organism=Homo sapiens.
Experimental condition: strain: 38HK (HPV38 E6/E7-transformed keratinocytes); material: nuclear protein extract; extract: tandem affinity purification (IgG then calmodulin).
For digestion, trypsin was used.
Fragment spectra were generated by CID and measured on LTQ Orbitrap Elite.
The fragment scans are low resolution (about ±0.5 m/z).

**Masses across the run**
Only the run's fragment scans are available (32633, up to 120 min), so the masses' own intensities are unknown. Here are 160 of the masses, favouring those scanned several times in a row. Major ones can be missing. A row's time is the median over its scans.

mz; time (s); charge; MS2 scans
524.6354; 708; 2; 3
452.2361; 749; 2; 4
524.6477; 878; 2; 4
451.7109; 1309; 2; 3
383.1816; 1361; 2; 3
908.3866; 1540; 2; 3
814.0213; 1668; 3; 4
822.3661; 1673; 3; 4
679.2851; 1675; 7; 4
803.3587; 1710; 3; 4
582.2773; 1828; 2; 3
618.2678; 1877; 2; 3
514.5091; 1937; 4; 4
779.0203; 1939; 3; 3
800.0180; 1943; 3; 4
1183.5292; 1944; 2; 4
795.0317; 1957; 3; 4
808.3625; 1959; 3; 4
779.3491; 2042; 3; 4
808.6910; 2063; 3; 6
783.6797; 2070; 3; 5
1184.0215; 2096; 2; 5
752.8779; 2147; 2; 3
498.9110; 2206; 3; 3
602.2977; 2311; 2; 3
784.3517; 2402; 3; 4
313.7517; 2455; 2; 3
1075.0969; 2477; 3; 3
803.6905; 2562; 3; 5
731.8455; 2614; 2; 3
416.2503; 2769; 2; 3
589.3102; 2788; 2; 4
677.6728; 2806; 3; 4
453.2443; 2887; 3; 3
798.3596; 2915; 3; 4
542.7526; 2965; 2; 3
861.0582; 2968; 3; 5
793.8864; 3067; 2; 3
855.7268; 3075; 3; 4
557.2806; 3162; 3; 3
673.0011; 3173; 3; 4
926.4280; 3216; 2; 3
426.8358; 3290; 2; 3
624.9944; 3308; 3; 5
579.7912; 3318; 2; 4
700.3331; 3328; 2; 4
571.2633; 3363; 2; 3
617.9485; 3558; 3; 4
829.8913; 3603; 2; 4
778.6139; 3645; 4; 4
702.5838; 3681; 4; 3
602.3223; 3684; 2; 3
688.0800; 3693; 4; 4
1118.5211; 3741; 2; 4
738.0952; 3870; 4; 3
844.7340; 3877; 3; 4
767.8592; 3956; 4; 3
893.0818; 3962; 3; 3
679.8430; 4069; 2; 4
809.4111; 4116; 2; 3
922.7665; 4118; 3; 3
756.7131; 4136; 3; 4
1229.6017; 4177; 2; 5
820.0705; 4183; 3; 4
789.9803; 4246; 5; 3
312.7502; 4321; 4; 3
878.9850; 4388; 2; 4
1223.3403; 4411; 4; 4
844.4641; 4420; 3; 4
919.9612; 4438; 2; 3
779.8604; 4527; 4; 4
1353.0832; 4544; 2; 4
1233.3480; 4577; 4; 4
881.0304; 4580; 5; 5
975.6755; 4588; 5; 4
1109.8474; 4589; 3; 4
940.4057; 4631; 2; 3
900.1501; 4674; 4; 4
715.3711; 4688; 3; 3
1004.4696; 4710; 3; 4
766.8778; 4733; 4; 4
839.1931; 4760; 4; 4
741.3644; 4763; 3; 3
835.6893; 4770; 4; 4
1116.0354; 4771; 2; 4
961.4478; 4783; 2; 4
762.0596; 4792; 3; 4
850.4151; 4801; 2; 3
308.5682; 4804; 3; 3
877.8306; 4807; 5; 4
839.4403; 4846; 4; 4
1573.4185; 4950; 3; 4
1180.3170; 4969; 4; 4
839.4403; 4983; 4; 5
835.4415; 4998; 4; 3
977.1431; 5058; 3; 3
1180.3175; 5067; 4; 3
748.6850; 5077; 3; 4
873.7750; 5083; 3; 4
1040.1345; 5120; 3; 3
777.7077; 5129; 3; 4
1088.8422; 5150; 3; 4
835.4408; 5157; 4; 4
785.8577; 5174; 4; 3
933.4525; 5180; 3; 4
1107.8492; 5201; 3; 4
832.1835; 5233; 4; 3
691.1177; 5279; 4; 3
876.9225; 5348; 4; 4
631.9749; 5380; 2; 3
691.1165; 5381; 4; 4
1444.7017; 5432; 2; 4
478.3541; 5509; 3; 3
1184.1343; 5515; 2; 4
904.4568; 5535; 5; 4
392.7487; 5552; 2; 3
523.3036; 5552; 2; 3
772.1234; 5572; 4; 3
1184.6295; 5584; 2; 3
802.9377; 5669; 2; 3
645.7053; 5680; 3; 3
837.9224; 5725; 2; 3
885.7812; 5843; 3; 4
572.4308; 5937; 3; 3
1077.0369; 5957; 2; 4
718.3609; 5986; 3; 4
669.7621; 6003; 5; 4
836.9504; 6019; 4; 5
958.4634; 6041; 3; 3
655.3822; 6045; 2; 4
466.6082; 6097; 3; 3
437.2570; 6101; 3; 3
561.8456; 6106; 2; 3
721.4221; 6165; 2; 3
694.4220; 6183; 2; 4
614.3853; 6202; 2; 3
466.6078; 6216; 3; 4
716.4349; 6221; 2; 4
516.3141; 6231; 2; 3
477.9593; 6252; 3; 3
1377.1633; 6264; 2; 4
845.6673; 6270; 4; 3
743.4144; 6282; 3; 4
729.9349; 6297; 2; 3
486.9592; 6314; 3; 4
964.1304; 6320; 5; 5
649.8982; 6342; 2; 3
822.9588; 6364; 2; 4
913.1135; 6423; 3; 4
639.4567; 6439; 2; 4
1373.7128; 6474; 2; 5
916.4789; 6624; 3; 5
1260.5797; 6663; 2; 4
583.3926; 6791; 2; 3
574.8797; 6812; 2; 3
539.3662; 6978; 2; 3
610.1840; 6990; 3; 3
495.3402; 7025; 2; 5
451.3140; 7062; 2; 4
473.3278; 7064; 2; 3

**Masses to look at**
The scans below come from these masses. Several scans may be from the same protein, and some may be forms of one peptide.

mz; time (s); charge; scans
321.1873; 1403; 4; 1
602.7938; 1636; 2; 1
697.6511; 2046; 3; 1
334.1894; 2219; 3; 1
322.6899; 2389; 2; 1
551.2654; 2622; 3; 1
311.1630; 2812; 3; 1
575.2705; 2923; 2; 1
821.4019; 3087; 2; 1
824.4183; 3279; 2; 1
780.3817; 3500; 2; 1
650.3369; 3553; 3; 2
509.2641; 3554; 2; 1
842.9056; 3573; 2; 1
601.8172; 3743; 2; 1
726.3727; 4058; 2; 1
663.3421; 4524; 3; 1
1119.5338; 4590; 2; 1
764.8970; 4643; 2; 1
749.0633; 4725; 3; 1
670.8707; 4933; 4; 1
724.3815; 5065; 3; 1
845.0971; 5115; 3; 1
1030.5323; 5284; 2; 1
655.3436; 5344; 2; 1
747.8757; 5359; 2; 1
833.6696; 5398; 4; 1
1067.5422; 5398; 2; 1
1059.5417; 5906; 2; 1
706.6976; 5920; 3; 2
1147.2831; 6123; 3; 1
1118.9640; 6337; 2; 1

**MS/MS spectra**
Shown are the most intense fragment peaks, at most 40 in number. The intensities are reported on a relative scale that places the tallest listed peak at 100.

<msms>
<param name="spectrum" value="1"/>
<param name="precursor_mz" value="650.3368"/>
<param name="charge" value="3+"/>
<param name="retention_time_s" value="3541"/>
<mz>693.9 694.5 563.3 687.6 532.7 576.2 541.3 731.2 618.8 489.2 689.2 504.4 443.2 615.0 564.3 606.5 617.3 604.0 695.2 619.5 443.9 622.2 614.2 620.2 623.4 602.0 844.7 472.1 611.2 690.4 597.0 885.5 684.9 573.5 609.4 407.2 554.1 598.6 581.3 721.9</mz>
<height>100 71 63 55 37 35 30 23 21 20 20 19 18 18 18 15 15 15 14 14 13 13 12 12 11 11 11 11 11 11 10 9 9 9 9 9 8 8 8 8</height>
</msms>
Call: PSHLQPPSYGPVLSPMNK, probability 99%
What each peak is:
ion	m/z
y9 2+ or y4-NH3	472.1
y4	489.2
b9 2+	504.4
b10 2+	532.7
b5	563.3
b5 13C	564.3
y5	576.2
b11 2+	581.3
y11 2+	597.0
b13 2+	687.6
y6	689.2
y6 13C	690.4
y13 2+	693.9
b14 2+	731.2
y8	885.5

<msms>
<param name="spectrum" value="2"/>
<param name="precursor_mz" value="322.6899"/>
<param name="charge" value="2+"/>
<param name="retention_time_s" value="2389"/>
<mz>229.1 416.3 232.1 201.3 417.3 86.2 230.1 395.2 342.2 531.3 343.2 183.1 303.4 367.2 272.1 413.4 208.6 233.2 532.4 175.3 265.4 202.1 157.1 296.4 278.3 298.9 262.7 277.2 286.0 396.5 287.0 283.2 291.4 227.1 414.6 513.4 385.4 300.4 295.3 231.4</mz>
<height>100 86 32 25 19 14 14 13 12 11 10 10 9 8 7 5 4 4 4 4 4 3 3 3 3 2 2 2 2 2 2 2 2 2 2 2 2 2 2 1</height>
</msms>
Call: NGGVGIK, probability 55%
What each peak is:
ion	m/z
imm(L/I)	86.2
a3	201.3
y4 2+	208.6
b3	229.1
b5-H2O	367.2
y4	416.3
y4 13C	417.3

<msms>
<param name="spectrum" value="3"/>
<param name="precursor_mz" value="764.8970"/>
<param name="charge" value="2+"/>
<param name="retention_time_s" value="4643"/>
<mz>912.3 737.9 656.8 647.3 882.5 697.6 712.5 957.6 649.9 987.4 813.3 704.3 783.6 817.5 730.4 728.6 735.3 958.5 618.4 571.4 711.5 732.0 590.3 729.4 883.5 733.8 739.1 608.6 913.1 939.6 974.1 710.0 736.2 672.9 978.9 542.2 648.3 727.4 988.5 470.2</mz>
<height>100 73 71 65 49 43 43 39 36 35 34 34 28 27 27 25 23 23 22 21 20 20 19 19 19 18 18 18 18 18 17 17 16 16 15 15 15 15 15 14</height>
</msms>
Call: DLAEIGIAVGNN[Deamidated]DVK, probability 25% / DLAEIGIAVGN[Deamidated]NDVK, probability 25%
The doubt is over which residue is modified.
What each peak is (first sequence):
ion	m/z
b5	542.2
a6	571.4
y5	590.3
y6	647.3
y6 13C	648.3
b7	712.5
y8	817.5
b9	882.5
b9 13C	883.5
b10	939.6
y10	987.4
y10 13C	988.5

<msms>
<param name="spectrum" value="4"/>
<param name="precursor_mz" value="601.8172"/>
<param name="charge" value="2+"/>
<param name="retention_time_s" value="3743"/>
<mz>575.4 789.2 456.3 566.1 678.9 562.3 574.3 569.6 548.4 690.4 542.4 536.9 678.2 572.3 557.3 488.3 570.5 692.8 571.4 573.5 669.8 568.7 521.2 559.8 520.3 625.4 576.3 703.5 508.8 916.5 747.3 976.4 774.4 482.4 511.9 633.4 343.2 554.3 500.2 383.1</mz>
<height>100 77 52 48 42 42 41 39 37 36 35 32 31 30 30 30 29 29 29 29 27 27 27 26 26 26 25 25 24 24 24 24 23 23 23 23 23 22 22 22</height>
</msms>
Call: ADLEAQVESLK, probability 50%
What each peak is:
ion	m/z
b5-H2O	482.4
b5	500.2
y9 2+	508.8
y5	575.4
y5 13C	576.3
y6	703.5
y7	774.4

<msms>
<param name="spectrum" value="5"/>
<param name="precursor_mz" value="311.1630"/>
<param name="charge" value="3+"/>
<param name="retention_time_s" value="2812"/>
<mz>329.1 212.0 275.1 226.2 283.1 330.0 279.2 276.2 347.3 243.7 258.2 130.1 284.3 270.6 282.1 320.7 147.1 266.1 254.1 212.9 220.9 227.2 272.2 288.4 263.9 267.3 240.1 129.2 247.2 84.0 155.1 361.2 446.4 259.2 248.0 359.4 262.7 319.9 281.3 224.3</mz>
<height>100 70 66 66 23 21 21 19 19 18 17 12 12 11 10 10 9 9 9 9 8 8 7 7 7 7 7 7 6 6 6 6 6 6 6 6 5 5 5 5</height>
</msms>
Call: EQLDGLEK, probability 75%
What each peak is:
ion	m/z
y1	147.1
b4 2+	243.7
b2	258.2
y5 2+	281.3
b6 2+	329.1
y4	446.4

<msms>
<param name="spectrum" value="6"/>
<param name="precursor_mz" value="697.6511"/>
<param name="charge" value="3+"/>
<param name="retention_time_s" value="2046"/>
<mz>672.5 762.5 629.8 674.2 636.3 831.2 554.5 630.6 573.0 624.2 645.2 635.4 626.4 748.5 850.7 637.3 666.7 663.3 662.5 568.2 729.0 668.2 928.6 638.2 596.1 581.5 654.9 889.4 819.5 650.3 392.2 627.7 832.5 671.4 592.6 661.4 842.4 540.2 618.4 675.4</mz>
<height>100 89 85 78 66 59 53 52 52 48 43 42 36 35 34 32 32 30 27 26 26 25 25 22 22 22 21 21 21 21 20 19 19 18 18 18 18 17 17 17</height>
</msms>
Call: ADEDHYREQQALNESSAK, probability 90%
What each peak is:
ion	m/z
y4	392.2
a5	540.2
y14 3+	554.5
b5	568.2
b9 2+	573.0
y6-NH3	618.4
y6	635.4
b11-H2O 2+	663.3
b11 2+	672.5
y17 3+	674.2
b12 2+	729.0
y7	748.5
y13 2+	762.5
y8	819.5
y14 2+	831.2
b14 2+	850.7
b16-H2O 2+	928.6

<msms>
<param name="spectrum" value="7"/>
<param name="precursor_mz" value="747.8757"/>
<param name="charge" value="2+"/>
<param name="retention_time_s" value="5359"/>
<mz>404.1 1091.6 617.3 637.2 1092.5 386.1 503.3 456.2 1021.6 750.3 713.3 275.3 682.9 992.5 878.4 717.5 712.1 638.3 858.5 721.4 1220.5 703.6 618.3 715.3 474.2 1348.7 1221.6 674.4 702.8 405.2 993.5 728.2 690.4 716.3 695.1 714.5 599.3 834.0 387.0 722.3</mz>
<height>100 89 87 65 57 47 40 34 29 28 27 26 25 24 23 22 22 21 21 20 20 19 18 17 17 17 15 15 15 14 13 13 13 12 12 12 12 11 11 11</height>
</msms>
Call: [Carbamyl]-SLTEYLQNVEQK, probability 90%
What each peak is:
ion	m/z
y2	275.3
y3	404.1
y3 13C	405.2
b4-H2O	456.2
b4	474.2
y4	503.3
y5-H2O	599.3
y5	617.3
y5 13C	618.3
b5	637.2
b5 13C	638.3
y11 2+	682.9
b6	750.3
y7	858.5
b7	878.4
b8	992.5
b8 13C	993.5
y8	1021.6
b9	1091.6
b9 13C	1092.5
b10	1220.5
b10 13C	1221.6
b11	1348.7

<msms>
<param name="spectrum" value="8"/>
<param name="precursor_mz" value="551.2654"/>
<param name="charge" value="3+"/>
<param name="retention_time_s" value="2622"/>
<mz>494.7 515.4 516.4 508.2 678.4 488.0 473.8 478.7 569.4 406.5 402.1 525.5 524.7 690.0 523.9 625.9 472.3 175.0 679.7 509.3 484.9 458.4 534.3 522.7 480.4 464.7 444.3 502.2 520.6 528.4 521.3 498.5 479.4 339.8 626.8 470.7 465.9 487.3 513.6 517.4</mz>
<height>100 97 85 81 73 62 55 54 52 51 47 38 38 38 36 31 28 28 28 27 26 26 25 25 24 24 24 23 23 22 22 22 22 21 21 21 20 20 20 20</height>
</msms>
Call: RHGDEDTYYLQVR, probability 99%
What each peak is:
ion	m/z
y1	175.0
y5 2+	339.8
y3	402.1
b7 2+	406.5
b8 2+	488.0
y4	515.4
b9 2+	569.4
b10 2+	625.9
y5	678.4
y11 2+	679.7
b11 2+	690.0

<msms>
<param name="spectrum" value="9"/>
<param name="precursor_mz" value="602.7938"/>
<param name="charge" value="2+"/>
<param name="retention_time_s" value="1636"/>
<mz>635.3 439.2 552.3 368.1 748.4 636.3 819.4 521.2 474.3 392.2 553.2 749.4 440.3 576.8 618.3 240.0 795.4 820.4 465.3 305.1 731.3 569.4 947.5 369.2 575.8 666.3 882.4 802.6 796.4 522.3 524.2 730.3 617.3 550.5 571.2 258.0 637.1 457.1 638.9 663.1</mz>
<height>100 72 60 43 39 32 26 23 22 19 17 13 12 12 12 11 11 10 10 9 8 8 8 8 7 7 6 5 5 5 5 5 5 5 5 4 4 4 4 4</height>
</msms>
Relative to scan 6, the neutral mass is about 886.36 Da lighter. Shared peaks include that scan's y4, y6, y7 and y8.
Call: EQQALNESSAK, probability 99%
What each peak is:
ion	m/z
b2-H2O	240.0
b2	258.0
y3	305.1
b3-H2O	368.1
y4	392.2
b4-H2O	439.2
b4-H2O 13C	440.3
b4	457.1
y9-H2O 2+	465.3
y9 2+	474.3
y5	521.2
y5 13C	522.3
b5-H2O	552.3
y6-H2O	617.3
y6-NH3	618.3
y6	635.3
y6 13C	636.3
b6-H2O	666.3
y7-NH3	731.3
y7	748.4
y7 13C	749.4
b7-H2O	795.4
y8	819.4
y8 13C	820.4
b8-H2O	882.4
y9	947.5

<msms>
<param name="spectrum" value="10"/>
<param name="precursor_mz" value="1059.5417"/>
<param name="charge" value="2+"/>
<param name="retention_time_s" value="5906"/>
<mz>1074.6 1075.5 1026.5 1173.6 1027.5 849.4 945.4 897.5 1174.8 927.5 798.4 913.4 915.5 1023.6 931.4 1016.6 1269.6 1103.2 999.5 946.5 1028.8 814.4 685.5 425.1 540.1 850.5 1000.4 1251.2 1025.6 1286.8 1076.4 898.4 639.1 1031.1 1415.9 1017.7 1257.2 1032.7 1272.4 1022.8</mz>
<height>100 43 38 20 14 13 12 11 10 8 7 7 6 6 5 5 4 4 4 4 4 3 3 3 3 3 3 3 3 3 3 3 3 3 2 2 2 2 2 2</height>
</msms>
Call: ESLELMELVPQPLVDSYR, probability 90%
What each peak is:
ion	m/z
y3	425.1
b7-H2O	814.4
y7	849.4
y7 13C	850.5
b8-H2O	927.5
b8	945.4
b8 13C	946.5
a9	1016.6
b9-H2O	1026.5
b9-H2O 13C	1027.5
y9	1074.6
y9 13C	1075.5
y10	1173.6
y10 13C	1174.8
y11	1286.8
y12	1415.9

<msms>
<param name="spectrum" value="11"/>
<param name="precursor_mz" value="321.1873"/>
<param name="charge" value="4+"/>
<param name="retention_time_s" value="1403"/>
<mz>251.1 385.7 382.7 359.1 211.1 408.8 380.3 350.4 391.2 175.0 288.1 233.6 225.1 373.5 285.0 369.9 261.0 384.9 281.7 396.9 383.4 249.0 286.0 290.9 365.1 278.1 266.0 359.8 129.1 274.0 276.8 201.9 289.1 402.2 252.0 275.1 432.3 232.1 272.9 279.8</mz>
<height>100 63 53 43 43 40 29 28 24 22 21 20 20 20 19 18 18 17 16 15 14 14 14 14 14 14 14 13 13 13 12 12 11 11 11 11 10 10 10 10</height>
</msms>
Call: KAEHVTDVVKR, probability 99%
What each peak is:
ion	m/z
y1	175.0
y4 2+	251.1
y6 2+	359.1
b7 2+	391.2
y3	402.2
y7 2+	408.8

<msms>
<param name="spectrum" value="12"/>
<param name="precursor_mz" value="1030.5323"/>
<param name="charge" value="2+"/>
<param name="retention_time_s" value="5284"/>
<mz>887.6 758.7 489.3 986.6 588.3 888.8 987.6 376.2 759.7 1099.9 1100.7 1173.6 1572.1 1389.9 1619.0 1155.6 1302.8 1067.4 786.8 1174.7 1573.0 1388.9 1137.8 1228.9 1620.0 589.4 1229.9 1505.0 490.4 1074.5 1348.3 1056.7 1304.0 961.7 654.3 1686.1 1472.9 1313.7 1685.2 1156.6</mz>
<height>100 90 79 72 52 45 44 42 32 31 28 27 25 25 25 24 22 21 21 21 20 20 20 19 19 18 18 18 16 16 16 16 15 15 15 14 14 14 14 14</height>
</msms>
Call: LGGTIDDC[Carbamidomethyl]ELVEGLVLTQK, probability 99%
What each peak is:
ion	m/z
y3	376.2
y4	489.3
y4 13C	490.4
y5	588.3
y5 13C	589.4
b7-H2O	654.3
y7	758.7
y7 13C	759.7
y8	887.6
y8 13C	888.8
b9	961.7
y9	986.6
y9 13C	987.6
b10-H2O	1056.7
b10	1074.5
y10	1099.9
b11-H2O	1155.6
b11-H2O 13C	1156.6
b11	1173.6
b11 13C	1174.7
y11	1228.9
y11 13C	1229.9
b12	1302.8
b12 13C	1304.0
y12	1388.9
b14	1472.9
b15	1572.1
b15 13C	1573.0
y14	1619.0
y14 13C	1620.0
b16	1685.2
b16 13C	1686.1

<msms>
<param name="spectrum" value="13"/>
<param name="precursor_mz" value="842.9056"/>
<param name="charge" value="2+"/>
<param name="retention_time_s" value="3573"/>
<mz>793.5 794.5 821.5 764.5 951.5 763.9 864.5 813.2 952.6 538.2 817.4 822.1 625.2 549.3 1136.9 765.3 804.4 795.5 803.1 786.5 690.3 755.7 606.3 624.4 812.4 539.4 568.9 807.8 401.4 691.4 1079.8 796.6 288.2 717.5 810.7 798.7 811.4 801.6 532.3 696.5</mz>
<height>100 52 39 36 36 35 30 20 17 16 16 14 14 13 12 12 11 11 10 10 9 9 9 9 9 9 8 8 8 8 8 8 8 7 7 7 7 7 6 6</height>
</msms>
Call: [Carbamyl]-DFNEGQSAPASHLIR, probability 85%
What each peak is:
ion	m/z
y3	401.4
b4-NH3	532.3
y4	538.2
b4	549.3
y11 2+	568.9
b5	606.3
y12-H2O 2+	624.4
y5	625.2
y13 2+ or b13-H2O 2+	690.3
y6	696.5
b6-NH3	717.5
y14 2+	763.9
y7	793.5
y7 13C	794.5
b7-NH3	804.4
b7	821.5
y8	864.5
y9	951.5
y9 13C	952.6
y10	1079.8
y11	1136.9

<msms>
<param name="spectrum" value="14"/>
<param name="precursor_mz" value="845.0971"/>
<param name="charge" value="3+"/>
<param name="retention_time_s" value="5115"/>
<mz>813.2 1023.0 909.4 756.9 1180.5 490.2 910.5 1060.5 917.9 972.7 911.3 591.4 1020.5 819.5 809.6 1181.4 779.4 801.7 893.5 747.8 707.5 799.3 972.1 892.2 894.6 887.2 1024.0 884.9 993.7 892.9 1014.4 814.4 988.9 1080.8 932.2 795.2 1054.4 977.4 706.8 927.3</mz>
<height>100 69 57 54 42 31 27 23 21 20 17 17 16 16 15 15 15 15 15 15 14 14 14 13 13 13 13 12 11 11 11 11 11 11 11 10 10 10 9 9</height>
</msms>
Call: DITLTN[Deamidated]DKPATAIGVIGNFTDAER, probability 40% / DITLTNDKPATAIGVIGN[Deamidated]FTDAER, probability 5%
The doubt is over which residue is modified.
What each peak is (first sequence):
ion	m/z
y4	490.2
y5	591.4
b14 2+	706.8
b15 2+	756.9
b16 2+	813.2
y8	909.4
y8 13C	910.5
b19 2+	972.1
b23 2+	1180.5

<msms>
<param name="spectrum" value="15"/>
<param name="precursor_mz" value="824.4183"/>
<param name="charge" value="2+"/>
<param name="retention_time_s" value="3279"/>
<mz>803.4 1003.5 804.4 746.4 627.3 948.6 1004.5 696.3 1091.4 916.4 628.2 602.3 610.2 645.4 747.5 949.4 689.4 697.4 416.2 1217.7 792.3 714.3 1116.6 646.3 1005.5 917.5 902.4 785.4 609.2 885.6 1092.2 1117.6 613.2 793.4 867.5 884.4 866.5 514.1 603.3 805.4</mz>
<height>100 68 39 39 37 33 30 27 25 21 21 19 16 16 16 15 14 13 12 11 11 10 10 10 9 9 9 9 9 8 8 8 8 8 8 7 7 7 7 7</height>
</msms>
Call: SSNAATISIGGSGELQR, probability 99%
What each peak is:
ion	m/z
y3	416.2
b6-H2O	514.1
y5	602.3
y5 13C	603.3
b7-H2O	627.3
b7	645.4
y6	689.4
b8-H2O	714.3
y7	746.4
y7 13C	747.5
y8-H2O	785.4
y8	803.4
y8 13C	804.4
b10-H2O	884.4
b10	902.4
y9	916.4
y9 13C	917.5
y10	1003.5
y10 13C	1004.5
y11	1116.6
y11 13C	1117.6
y12	1217.7

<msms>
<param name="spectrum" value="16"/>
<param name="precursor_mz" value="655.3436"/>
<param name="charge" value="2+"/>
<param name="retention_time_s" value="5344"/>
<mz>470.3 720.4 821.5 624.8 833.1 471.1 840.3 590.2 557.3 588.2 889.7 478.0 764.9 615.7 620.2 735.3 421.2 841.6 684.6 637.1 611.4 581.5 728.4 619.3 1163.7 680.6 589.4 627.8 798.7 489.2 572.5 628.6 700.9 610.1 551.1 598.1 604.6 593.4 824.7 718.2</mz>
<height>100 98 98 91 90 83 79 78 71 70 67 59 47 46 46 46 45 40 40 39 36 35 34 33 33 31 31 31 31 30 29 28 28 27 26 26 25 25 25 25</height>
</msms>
Call: [Carbamyl]-SATWTYSPLLK, probability 80%
What each peak is:
ion	m/z
y4	470.3
b4	489.2
y5	557.3
b5	590.2
y6	720.4
b6-H2O	735.3
y7	821.5
b7	840.3

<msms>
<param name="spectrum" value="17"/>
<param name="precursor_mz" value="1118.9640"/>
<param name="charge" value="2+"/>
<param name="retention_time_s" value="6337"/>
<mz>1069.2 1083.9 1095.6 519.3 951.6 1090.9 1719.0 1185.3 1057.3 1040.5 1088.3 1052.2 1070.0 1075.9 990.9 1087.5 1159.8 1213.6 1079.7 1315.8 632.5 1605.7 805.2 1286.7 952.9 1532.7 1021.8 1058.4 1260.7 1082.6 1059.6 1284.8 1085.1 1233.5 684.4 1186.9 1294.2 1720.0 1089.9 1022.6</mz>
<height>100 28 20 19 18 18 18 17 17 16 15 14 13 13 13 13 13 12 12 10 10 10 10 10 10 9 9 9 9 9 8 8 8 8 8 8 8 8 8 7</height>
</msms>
Call: [Carbamyl]-GGPGGGPDEWADFGFDLPDC[Carbamidomethyl]K, probability 40%
What each peak is:
ion	m/z
y4	519.3
y5	632.5
y8	951.6
y19 2+	1040.5
y20 2+	1069.2
y10	1213.6
y11	1284.8
b13	1286.7
b16	1605.7
b17	1719.0
b17 13C	1720.0

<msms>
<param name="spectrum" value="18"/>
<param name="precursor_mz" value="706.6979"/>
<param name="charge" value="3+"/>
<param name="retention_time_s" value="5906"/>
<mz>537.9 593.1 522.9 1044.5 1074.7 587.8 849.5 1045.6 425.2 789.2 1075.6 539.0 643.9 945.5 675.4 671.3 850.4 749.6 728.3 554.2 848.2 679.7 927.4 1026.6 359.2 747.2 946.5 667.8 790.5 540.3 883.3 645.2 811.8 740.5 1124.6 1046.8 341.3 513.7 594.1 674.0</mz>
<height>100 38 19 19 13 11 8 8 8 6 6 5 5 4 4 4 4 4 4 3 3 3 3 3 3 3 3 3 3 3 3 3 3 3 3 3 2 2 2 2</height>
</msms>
Same neutral mass as scan 10, at another charge and at about the same time. The peaks in common include that scan's b8, y3, y7 and y9.
Call: ESLELMELVPQPLVDSYR, probability 90%
What each peak is:
ion	m/z
y3	425.2
b9 2+	522.9
y9 2+	537.9
y4	540.3
y11 2+	643.9
b13 2+	740.5
y7	849.5
y7 13C	850.4
b8-H2O	927.4
b8	945.5
b8 13C	946.5
b9-H2O	1026.6
b9	1044.5
b9 13C	1045.6
y9	1074.7
y9 13C	1075.6

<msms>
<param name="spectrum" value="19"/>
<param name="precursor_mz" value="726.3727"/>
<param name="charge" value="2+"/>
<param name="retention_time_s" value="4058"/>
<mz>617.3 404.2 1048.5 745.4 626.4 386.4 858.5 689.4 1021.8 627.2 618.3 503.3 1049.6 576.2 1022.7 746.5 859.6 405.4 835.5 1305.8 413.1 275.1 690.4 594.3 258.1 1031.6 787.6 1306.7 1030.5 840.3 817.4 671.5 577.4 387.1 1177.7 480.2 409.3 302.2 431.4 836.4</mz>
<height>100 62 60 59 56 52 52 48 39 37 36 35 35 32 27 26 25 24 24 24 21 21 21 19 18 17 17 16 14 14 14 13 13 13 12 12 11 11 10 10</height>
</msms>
Against scan 7, this peptide measures about 43.01 Da lighter. Recurring here: scan 7's y2, y3, y4, y5, y7 and y8. Shifted by that mass: scan 7's b4 to 431.4, b5 to 594.3, b7 to 835.5, b9 to 1048.5, b10 to 1177.7.
Call: SLTEYLQNVEQK, probability 99%
What each peak is:
ion	m/z
y2-NH3	258.1
y2	275.1
b3	302.2
y3	404.2
b4-H2O	413.1
b4	431.4
y4	503.3
y9 2+ or b5-H2O	576.2
b5	594.3
y5	617.3
y5 13C	618.3
y10 2+	626.4
b6-H2O	689.4
b6-H2O 13C	690.4
y6	745.4
y6 13C	746.5
b7-H2O	817.4
b7	835.5
b7 13C	836.4
y7	858.5
y7 13C	859.6
y8	1021.8
y8 13C	1022.7
b9-H2O	1030.5
b9	1048.5
b9 13C	1049.6
b10	1177.7
b11	1305.8
b11 13C	1306.7

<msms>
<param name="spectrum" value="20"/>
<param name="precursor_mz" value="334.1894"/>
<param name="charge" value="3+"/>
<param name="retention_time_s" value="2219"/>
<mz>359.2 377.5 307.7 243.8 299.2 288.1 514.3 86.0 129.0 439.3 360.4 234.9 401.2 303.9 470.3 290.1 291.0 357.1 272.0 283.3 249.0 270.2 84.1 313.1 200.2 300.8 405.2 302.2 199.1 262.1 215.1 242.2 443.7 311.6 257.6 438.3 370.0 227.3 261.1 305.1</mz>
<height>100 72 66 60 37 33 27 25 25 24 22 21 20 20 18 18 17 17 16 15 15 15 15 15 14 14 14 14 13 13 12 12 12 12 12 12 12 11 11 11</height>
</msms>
Call: DRELQALR, probability 99%
What each peak is:
ion	m/z
imm(L/I)	86.0
y4 2+ or a2	243.8
b4 2+	257.6
b2	272.0
y2	288.1
y5 2+	300.8
b6 2+	357.1
y3	359.2
b3	401.2
b4	514.3

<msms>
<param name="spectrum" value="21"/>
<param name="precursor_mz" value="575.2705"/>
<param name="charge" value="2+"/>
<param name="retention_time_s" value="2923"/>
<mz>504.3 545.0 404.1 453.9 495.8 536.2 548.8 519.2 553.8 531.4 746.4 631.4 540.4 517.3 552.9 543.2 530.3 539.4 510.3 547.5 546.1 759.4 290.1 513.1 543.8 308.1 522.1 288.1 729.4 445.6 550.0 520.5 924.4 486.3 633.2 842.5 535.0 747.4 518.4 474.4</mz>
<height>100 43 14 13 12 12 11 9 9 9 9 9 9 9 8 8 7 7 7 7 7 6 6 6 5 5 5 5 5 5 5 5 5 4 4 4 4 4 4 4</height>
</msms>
Call: [Carbamyl]-VTM[Oxidation]QNLNDR, probability 85%
What each peak is:
ion	m/z
y2	290.1
y3	404.1
y7 2+	453.9
y8 2+	504.3
y4	517.3
b4	519.2
y5	631.4
b5	633.2
b6-NH3	729.4
b6	746.4
b6 13C	747.4
y6	759.4
b7-H2O	842.5

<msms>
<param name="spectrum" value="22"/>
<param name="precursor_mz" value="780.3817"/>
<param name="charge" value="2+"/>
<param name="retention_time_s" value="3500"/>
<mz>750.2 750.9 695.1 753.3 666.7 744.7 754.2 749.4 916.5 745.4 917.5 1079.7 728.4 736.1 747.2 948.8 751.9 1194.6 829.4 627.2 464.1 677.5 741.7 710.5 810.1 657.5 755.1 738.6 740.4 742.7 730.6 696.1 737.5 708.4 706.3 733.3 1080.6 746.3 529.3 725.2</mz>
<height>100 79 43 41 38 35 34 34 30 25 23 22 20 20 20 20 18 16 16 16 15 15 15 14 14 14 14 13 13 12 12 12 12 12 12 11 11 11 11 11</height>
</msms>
Call: [Carbamyl]-QGHDYSTAQQLLR, probability 75%
What each peak is:
ion	m/z
b4-NH3	464.1
y4	529.3
b5-NH3	627.2
y5	657.5
y11 2+	666.7
y12 2+	695.1
y6-H2O	710.5
y6	728.4
y7	829.4
y8	916.5
y9	1079.7
y9 13C	1080.6
y10	1194.6

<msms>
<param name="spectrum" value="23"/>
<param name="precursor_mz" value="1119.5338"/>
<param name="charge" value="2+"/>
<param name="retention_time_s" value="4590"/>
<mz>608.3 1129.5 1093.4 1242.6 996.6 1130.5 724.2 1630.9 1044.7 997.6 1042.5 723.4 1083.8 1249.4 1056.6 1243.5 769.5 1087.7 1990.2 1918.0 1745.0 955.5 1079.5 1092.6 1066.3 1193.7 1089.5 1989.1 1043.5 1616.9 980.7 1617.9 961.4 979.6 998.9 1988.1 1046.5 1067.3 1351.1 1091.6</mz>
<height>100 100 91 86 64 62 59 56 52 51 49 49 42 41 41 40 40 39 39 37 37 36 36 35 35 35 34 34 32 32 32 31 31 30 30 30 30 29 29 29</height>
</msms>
Call: HLATAQFNLLSSTMDQMSSR, probability 99%
What each peak is:
ion	m/z
y5	608.3
y6	723.4
b7	769.5
y8	955.5
b9-NH3	979.6
b9	996.6
b9 13C	997.6
y9	1042.5
y9 13C	1043.5
b10-H2O	1091.6
y10	1129.5
y10 13C	1130.5
y11	1242.6
y11 13C	1243.5
y14	1616.9
y14 13C	1617.9
b15	1630.9
y15	1745.0
y18	1988.1
y18 13C	1989.1

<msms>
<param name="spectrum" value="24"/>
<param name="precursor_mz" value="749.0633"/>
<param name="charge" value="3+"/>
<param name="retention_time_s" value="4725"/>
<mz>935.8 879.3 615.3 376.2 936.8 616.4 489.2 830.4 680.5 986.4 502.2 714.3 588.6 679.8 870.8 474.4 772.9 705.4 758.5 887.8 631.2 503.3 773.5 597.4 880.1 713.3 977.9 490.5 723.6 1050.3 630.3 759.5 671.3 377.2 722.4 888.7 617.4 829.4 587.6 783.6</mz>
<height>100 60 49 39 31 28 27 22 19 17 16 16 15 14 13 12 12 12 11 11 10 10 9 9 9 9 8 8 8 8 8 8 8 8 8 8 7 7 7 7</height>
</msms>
Call: [Carbamidomethyl]-KLGGTIDDC[Carbamidomethyl]ELVEGLVLTQK, probability 30%
What each peak is:
ion	m/z
y3	376.2
y3 13C	377.2
y4	489.2
y5	588.6
y11 2+	615.3
b11 2+	630.3
b12 2+	679.8
y7	758.5
b14 2+	772.9
b16 2+	879.3
y8	887.8
y8 13C	888.7
b17 2+	935.8
y9 or b18 2+	986.4
b19 2+	1050.3

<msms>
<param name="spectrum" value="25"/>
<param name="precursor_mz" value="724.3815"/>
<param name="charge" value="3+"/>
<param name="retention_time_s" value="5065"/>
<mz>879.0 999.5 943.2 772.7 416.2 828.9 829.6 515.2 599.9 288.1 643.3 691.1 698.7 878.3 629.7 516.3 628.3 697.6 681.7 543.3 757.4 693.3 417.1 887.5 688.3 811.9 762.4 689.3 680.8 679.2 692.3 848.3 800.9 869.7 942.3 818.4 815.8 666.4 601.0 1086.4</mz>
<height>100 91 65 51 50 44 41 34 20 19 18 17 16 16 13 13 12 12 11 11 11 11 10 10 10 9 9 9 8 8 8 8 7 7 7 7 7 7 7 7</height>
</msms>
Call: [Carbamidomethyl]-RQLEESVDALSEELVQLR, probability 65%
What each peak is:
ion	m/z
y2	288.1
y3	416.2
y3 13C	417.1
y4	515.2
y4 13C	516.3
b9 2+	543.3
b10 2+	599.9
y5	628.3
b11 2+	643.3
b12-H2O 2+	698.7
y6	757.4
b13 2+	772.7
b14 2+	828.9
b15 2+	878.3
b16 2+	942.3
y9	1086.4

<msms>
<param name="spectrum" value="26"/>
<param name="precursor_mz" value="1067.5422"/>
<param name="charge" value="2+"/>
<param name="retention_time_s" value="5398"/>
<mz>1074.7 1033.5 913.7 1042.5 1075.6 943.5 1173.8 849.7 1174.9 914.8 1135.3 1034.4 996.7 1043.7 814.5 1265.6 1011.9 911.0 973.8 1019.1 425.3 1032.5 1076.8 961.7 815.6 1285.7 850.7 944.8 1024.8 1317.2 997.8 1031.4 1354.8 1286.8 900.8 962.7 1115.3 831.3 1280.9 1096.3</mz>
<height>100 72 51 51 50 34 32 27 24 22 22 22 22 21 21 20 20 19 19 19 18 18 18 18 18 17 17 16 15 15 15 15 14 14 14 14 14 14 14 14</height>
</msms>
Against scan 18, the neutral mass is about 16.00 Da heavier. Recurring here: that scan's y3, y7 and y9. Moved by the same mass: that scan's b8 to 961.7.
Call: ESLELM[Oxidation]ELVPQPLVDSYR, probability 90%
What each peak is:
ion	m/z
y3	425.3
y7	849.7
y7 13C	850.7
b8-H2O	943.5
b8	961.7
b8 13C	962.7
y9	1074.7
y9 13C	1075.6
y10	1173.8
y10 13C	1174.9
b11	1285.7
y11	1286.8
a12	1354.8

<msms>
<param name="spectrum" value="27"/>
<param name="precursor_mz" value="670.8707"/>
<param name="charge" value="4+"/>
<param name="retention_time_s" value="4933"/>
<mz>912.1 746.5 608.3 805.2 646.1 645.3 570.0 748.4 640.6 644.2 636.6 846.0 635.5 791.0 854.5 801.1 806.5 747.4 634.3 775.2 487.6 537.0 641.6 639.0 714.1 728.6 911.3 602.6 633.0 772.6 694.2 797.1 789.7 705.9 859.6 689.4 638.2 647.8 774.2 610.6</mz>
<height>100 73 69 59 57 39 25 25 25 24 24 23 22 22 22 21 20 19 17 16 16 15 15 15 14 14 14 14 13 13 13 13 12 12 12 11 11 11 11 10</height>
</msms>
Call: FQTNHPHIFPYLLVNIGSGVSIVK, probability 90%
What each peak is:
ion	m/z
b15 3+	608.3
b16 3+	646.1
y7	689.4
y8	746.5
y8 13C	747.4
b12 2+	748.4
b13 2+	805.2
b14 2+	854.5
y9	859.6

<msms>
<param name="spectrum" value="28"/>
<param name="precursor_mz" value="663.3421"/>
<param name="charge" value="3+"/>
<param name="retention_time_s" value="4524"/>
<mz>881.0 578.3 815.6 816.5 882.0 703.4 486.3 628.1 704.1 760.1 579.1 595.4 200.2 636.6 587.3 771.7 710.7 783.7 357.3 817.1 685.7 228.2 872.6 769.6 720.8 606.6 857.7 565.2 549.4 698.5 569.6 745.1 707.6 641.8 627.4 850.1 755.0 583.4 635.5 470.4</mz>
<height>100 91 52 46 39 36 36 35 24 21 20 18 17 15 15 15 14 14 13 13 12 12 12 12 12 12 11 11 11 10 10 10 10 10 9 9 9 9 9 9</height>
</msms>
Call: [Carbamidomethyl]-GIEILTDMSRPVELSDR, probability 70%
What each peak is:
ion	m/z
a2	200.2
b2	228.2
b3	357.3
b4	470.4
y8 2+	486.3
b10-H2O 2+	578.3
b5	583.4
b10 2+	587.3
y10 2+	595.4
b12 2+	685.7
y12 2+	703.4
y13 2+	760.1
y7	815.6
b15 2+	850.1
y15 2+	881.0

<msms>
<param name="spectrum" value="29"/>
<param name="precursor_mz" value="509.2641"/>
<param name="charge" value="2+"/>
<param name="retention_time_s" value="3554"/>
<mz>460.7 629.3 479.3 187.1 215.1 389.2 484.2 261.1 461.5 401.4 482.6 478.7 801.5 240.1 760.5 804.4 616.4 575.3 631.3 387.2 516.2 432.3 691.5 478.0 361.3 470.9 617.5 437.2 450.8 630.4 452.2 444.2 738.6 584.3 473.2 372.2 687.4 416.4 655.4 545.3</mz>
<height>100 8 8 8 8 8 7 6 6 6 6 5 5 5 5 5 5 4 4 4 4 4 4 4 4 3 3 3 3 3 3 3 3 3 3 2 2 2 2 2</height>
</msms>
Call: [Carbamyl]-TIEELQNK, probability 40%
What each peak is:
ion	m/z
b2-H2O	240.1
y2	261.1
b3	387.2
y3	389.2
y7 2+	437.2
b4	516.2
b5	629.3
b5 13C	630.4
y5	631.3

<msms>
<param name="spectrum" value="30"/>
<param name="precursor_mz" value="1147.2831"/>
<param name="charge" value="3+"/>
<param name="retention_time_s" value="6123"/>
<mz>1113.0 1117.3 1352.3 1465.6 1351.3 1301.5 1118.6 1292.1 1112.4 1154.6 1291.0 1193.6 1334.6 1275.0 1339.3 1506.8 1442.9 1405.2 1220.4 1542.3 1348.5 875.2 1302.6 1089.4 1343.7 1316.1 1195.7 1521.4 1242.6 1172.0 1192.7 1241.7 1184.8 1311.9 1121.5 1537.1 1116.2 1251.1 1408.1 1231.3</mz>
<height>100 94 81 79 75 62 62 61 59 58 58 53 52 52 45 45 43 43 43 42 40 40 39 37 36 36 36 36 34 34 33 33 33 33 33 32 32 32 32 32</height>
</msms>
Call: [Carbamyl]-NQILNLTTDNANILLQIDNARLAADDFRLK, probability 30%
What each peak is:
ion	m/z
b20 2+	1118.6
y21 2+	1192.7
b11	1241.7
y24 2+	1351.3
y25 2+	1408.1
y27 2+	1521.4

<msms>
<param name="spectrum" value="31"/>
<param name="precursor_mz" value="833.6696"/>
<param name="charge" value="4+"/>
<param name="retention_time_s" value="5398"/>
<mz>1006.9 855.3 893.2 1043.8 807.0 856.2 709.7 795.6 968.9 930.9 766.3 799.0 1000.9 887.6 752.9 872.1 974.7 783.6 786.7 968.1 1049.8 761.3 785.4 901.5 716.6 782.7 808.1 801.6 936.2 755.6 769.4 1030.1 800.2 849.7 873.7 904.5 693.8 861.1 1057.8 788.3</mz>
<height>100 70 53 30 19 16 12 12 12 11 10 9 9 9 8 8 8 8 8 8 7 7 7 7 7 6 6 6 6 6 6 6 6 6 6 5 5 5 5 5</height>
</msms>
Call: unidentified

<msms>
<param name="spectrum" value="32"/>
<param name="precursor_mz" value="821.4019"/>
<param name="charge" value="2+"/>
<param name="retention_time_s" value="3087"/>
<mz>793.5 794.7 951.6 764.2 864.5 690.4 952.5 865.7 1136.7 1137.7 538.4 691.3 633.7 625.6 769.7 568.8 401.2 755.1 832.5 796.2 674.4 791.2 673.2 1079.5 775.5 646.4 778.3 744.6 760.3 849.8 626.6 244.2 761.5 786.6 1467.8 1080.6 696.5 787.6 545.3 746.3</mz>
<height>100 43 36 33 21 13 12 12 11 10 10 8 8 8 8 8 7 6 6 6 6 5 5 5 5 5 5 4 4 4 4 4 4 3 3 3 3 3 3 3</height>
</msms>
Relative to scan 13, the neutral mass is about 43.01 Da lighter. The peaks in common include scan 13's y6, y7, y8, y9, y10, y11, y11 2+ and y14 2+. Moved by the same mass: that scan's b7 to 778.3.
Call: DFNEGQSAPASHLIR, probability 99%
What each peak is:
ion	m/z
y3	401.2
y4	538.4
b5-H2O	545.3
y11 2+	568.8
y5	625.6
y5 13C	626.6
y12 2+	633.7
b6-H2O	673.2
b6-NH3	674.4
y13 2+	690.4
b6	691.3
y6	696.5
y14-H2O 2+	755.1
b7-H2O	760.3
y14 2+	764.2
y7-H2O	775.5
b7	778.3
y7	793.5
y7 13C	794.7
b8-NH3	832.5
y8	864.5
y8 13C	865.7
y9	951.6
y9 13C	952.5
y10	1079.5
y10 13C	1080.6
y11	1136.7
y11 13C	1137.7
b14	1467.8

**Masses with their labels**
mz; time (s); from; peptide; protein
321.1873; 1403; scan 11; KAEHVTDVVKR; TP73
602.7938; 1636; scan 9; EQQALNESSAK; TP73
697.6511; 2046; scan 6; ADEDHYREQQALNESSAK; TP73
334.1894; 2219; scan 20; DRELQALR; KIF1C
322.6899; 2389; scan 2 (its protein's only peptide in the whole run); NGGVGIK (uncertain); HSPH1, if the peptide is right (rests on one peptide)
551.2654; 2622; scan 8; RHGDEDTYYLQVR; TP73
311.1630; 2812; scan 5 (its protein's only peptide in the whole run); EQLDGLEK (uncertain); CCDC51, if the peptide is right (rests on one peptide)
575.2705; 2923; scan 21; [Carbamyl]-VTM[Oxidation]QNLNDR; KRT10 (or a close relative)
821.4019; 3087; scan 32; DFNEGQSAPASHLIR; TP73
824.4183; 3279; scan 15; SSNAATISIGGSGELQR; TP73
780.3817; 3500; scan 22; [Carbamyl]-QGHDYSTAQQLLR (uncertain); TP73, if the peptide is right
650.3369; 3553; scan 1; PSHLQPPSYGPVLSPMNK; TP73
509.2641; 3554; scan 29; [Carbamyl]-TIEELQNK (only a guess); KRT17 (or a close relative), if the peptide is right
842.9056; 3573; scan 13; [Carbamyl]-DFNEGQSAPASHLIR; TP73
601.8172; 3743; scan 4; ADLEAQVESLK (uncertain); -
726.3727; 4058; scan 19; SLTEYLQNVEQK; KIF5B
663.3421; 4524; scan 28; [Carbamidomethyl]-GIEILTDMSRPVELSDR (uncertain); CCT4, if the peptide is right
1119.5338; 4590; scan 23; HLATAQFNLLSSTMDQMSSR; a variant or close relative of TP73
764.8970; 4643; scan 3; DLAEIGIAVGNN[Deamidated]DVK (only a guess); KIF5B, if the peptide is right
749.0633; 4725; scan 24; [Carbamidomethyl]-KLGGTIDDC[Carbamidomethyl]ELVEGLVLTQK (only a guess); CCT4, if the peptide is right
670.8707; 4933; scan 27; FQTNHPHIFPYLLVNIGSGVSIVK; PANK4
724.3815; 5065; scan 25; [Carbamidomethyl]-RQLEESVDALSEELVQLR (uncertain); KIF5B, if the peptide is right
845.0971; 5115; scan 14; DITLTN[Deamidated]DKPATAIGVIGNFTDAER (only a guess); KIF5B, if the peptide is right
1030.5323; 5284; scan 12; LGGTIDDC[Carbamidomethyl]ELVEGLVLTQK; CCT4
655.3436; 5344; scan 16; [Carbamyl]-SATWTYSPLLK (uncertain); TP73, if the peptide is right
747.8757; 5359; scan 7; [Carbamyl]-SLTEYLQNVEQK; KIF5B
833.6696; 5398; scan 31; unlabelled; -
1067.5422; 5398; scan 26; ESLELM[Oxidation]ELVPQPLVDSYR; TP73
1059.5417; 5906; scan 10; ESLELMELVPQPLVDSYR; TP73
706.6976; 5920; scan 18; ESLELMELVPQPLVDSYR; TP73
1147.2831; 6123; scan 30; [Carbamyl]-NQILNLTTDNANILLQIDNARLAADDFRLK (only a guess); KRT10 (or a close relative), if the peptide is right
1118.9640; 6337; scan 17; [Carbamyl]-GGPGGGPDEWADFGFDLPDC[Carbamidomethyl]K (only a guess); TP73, if the peptide is right

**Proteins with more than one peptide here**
- Scans 1, 6, 8, 9, 10, 11, 13, 15, 18, 23, 26 and 32: 9 peptides of Tumor protein p73 (TP73, O15350) or of its close relatives. Scans 16, 17 and 22 may belong here too.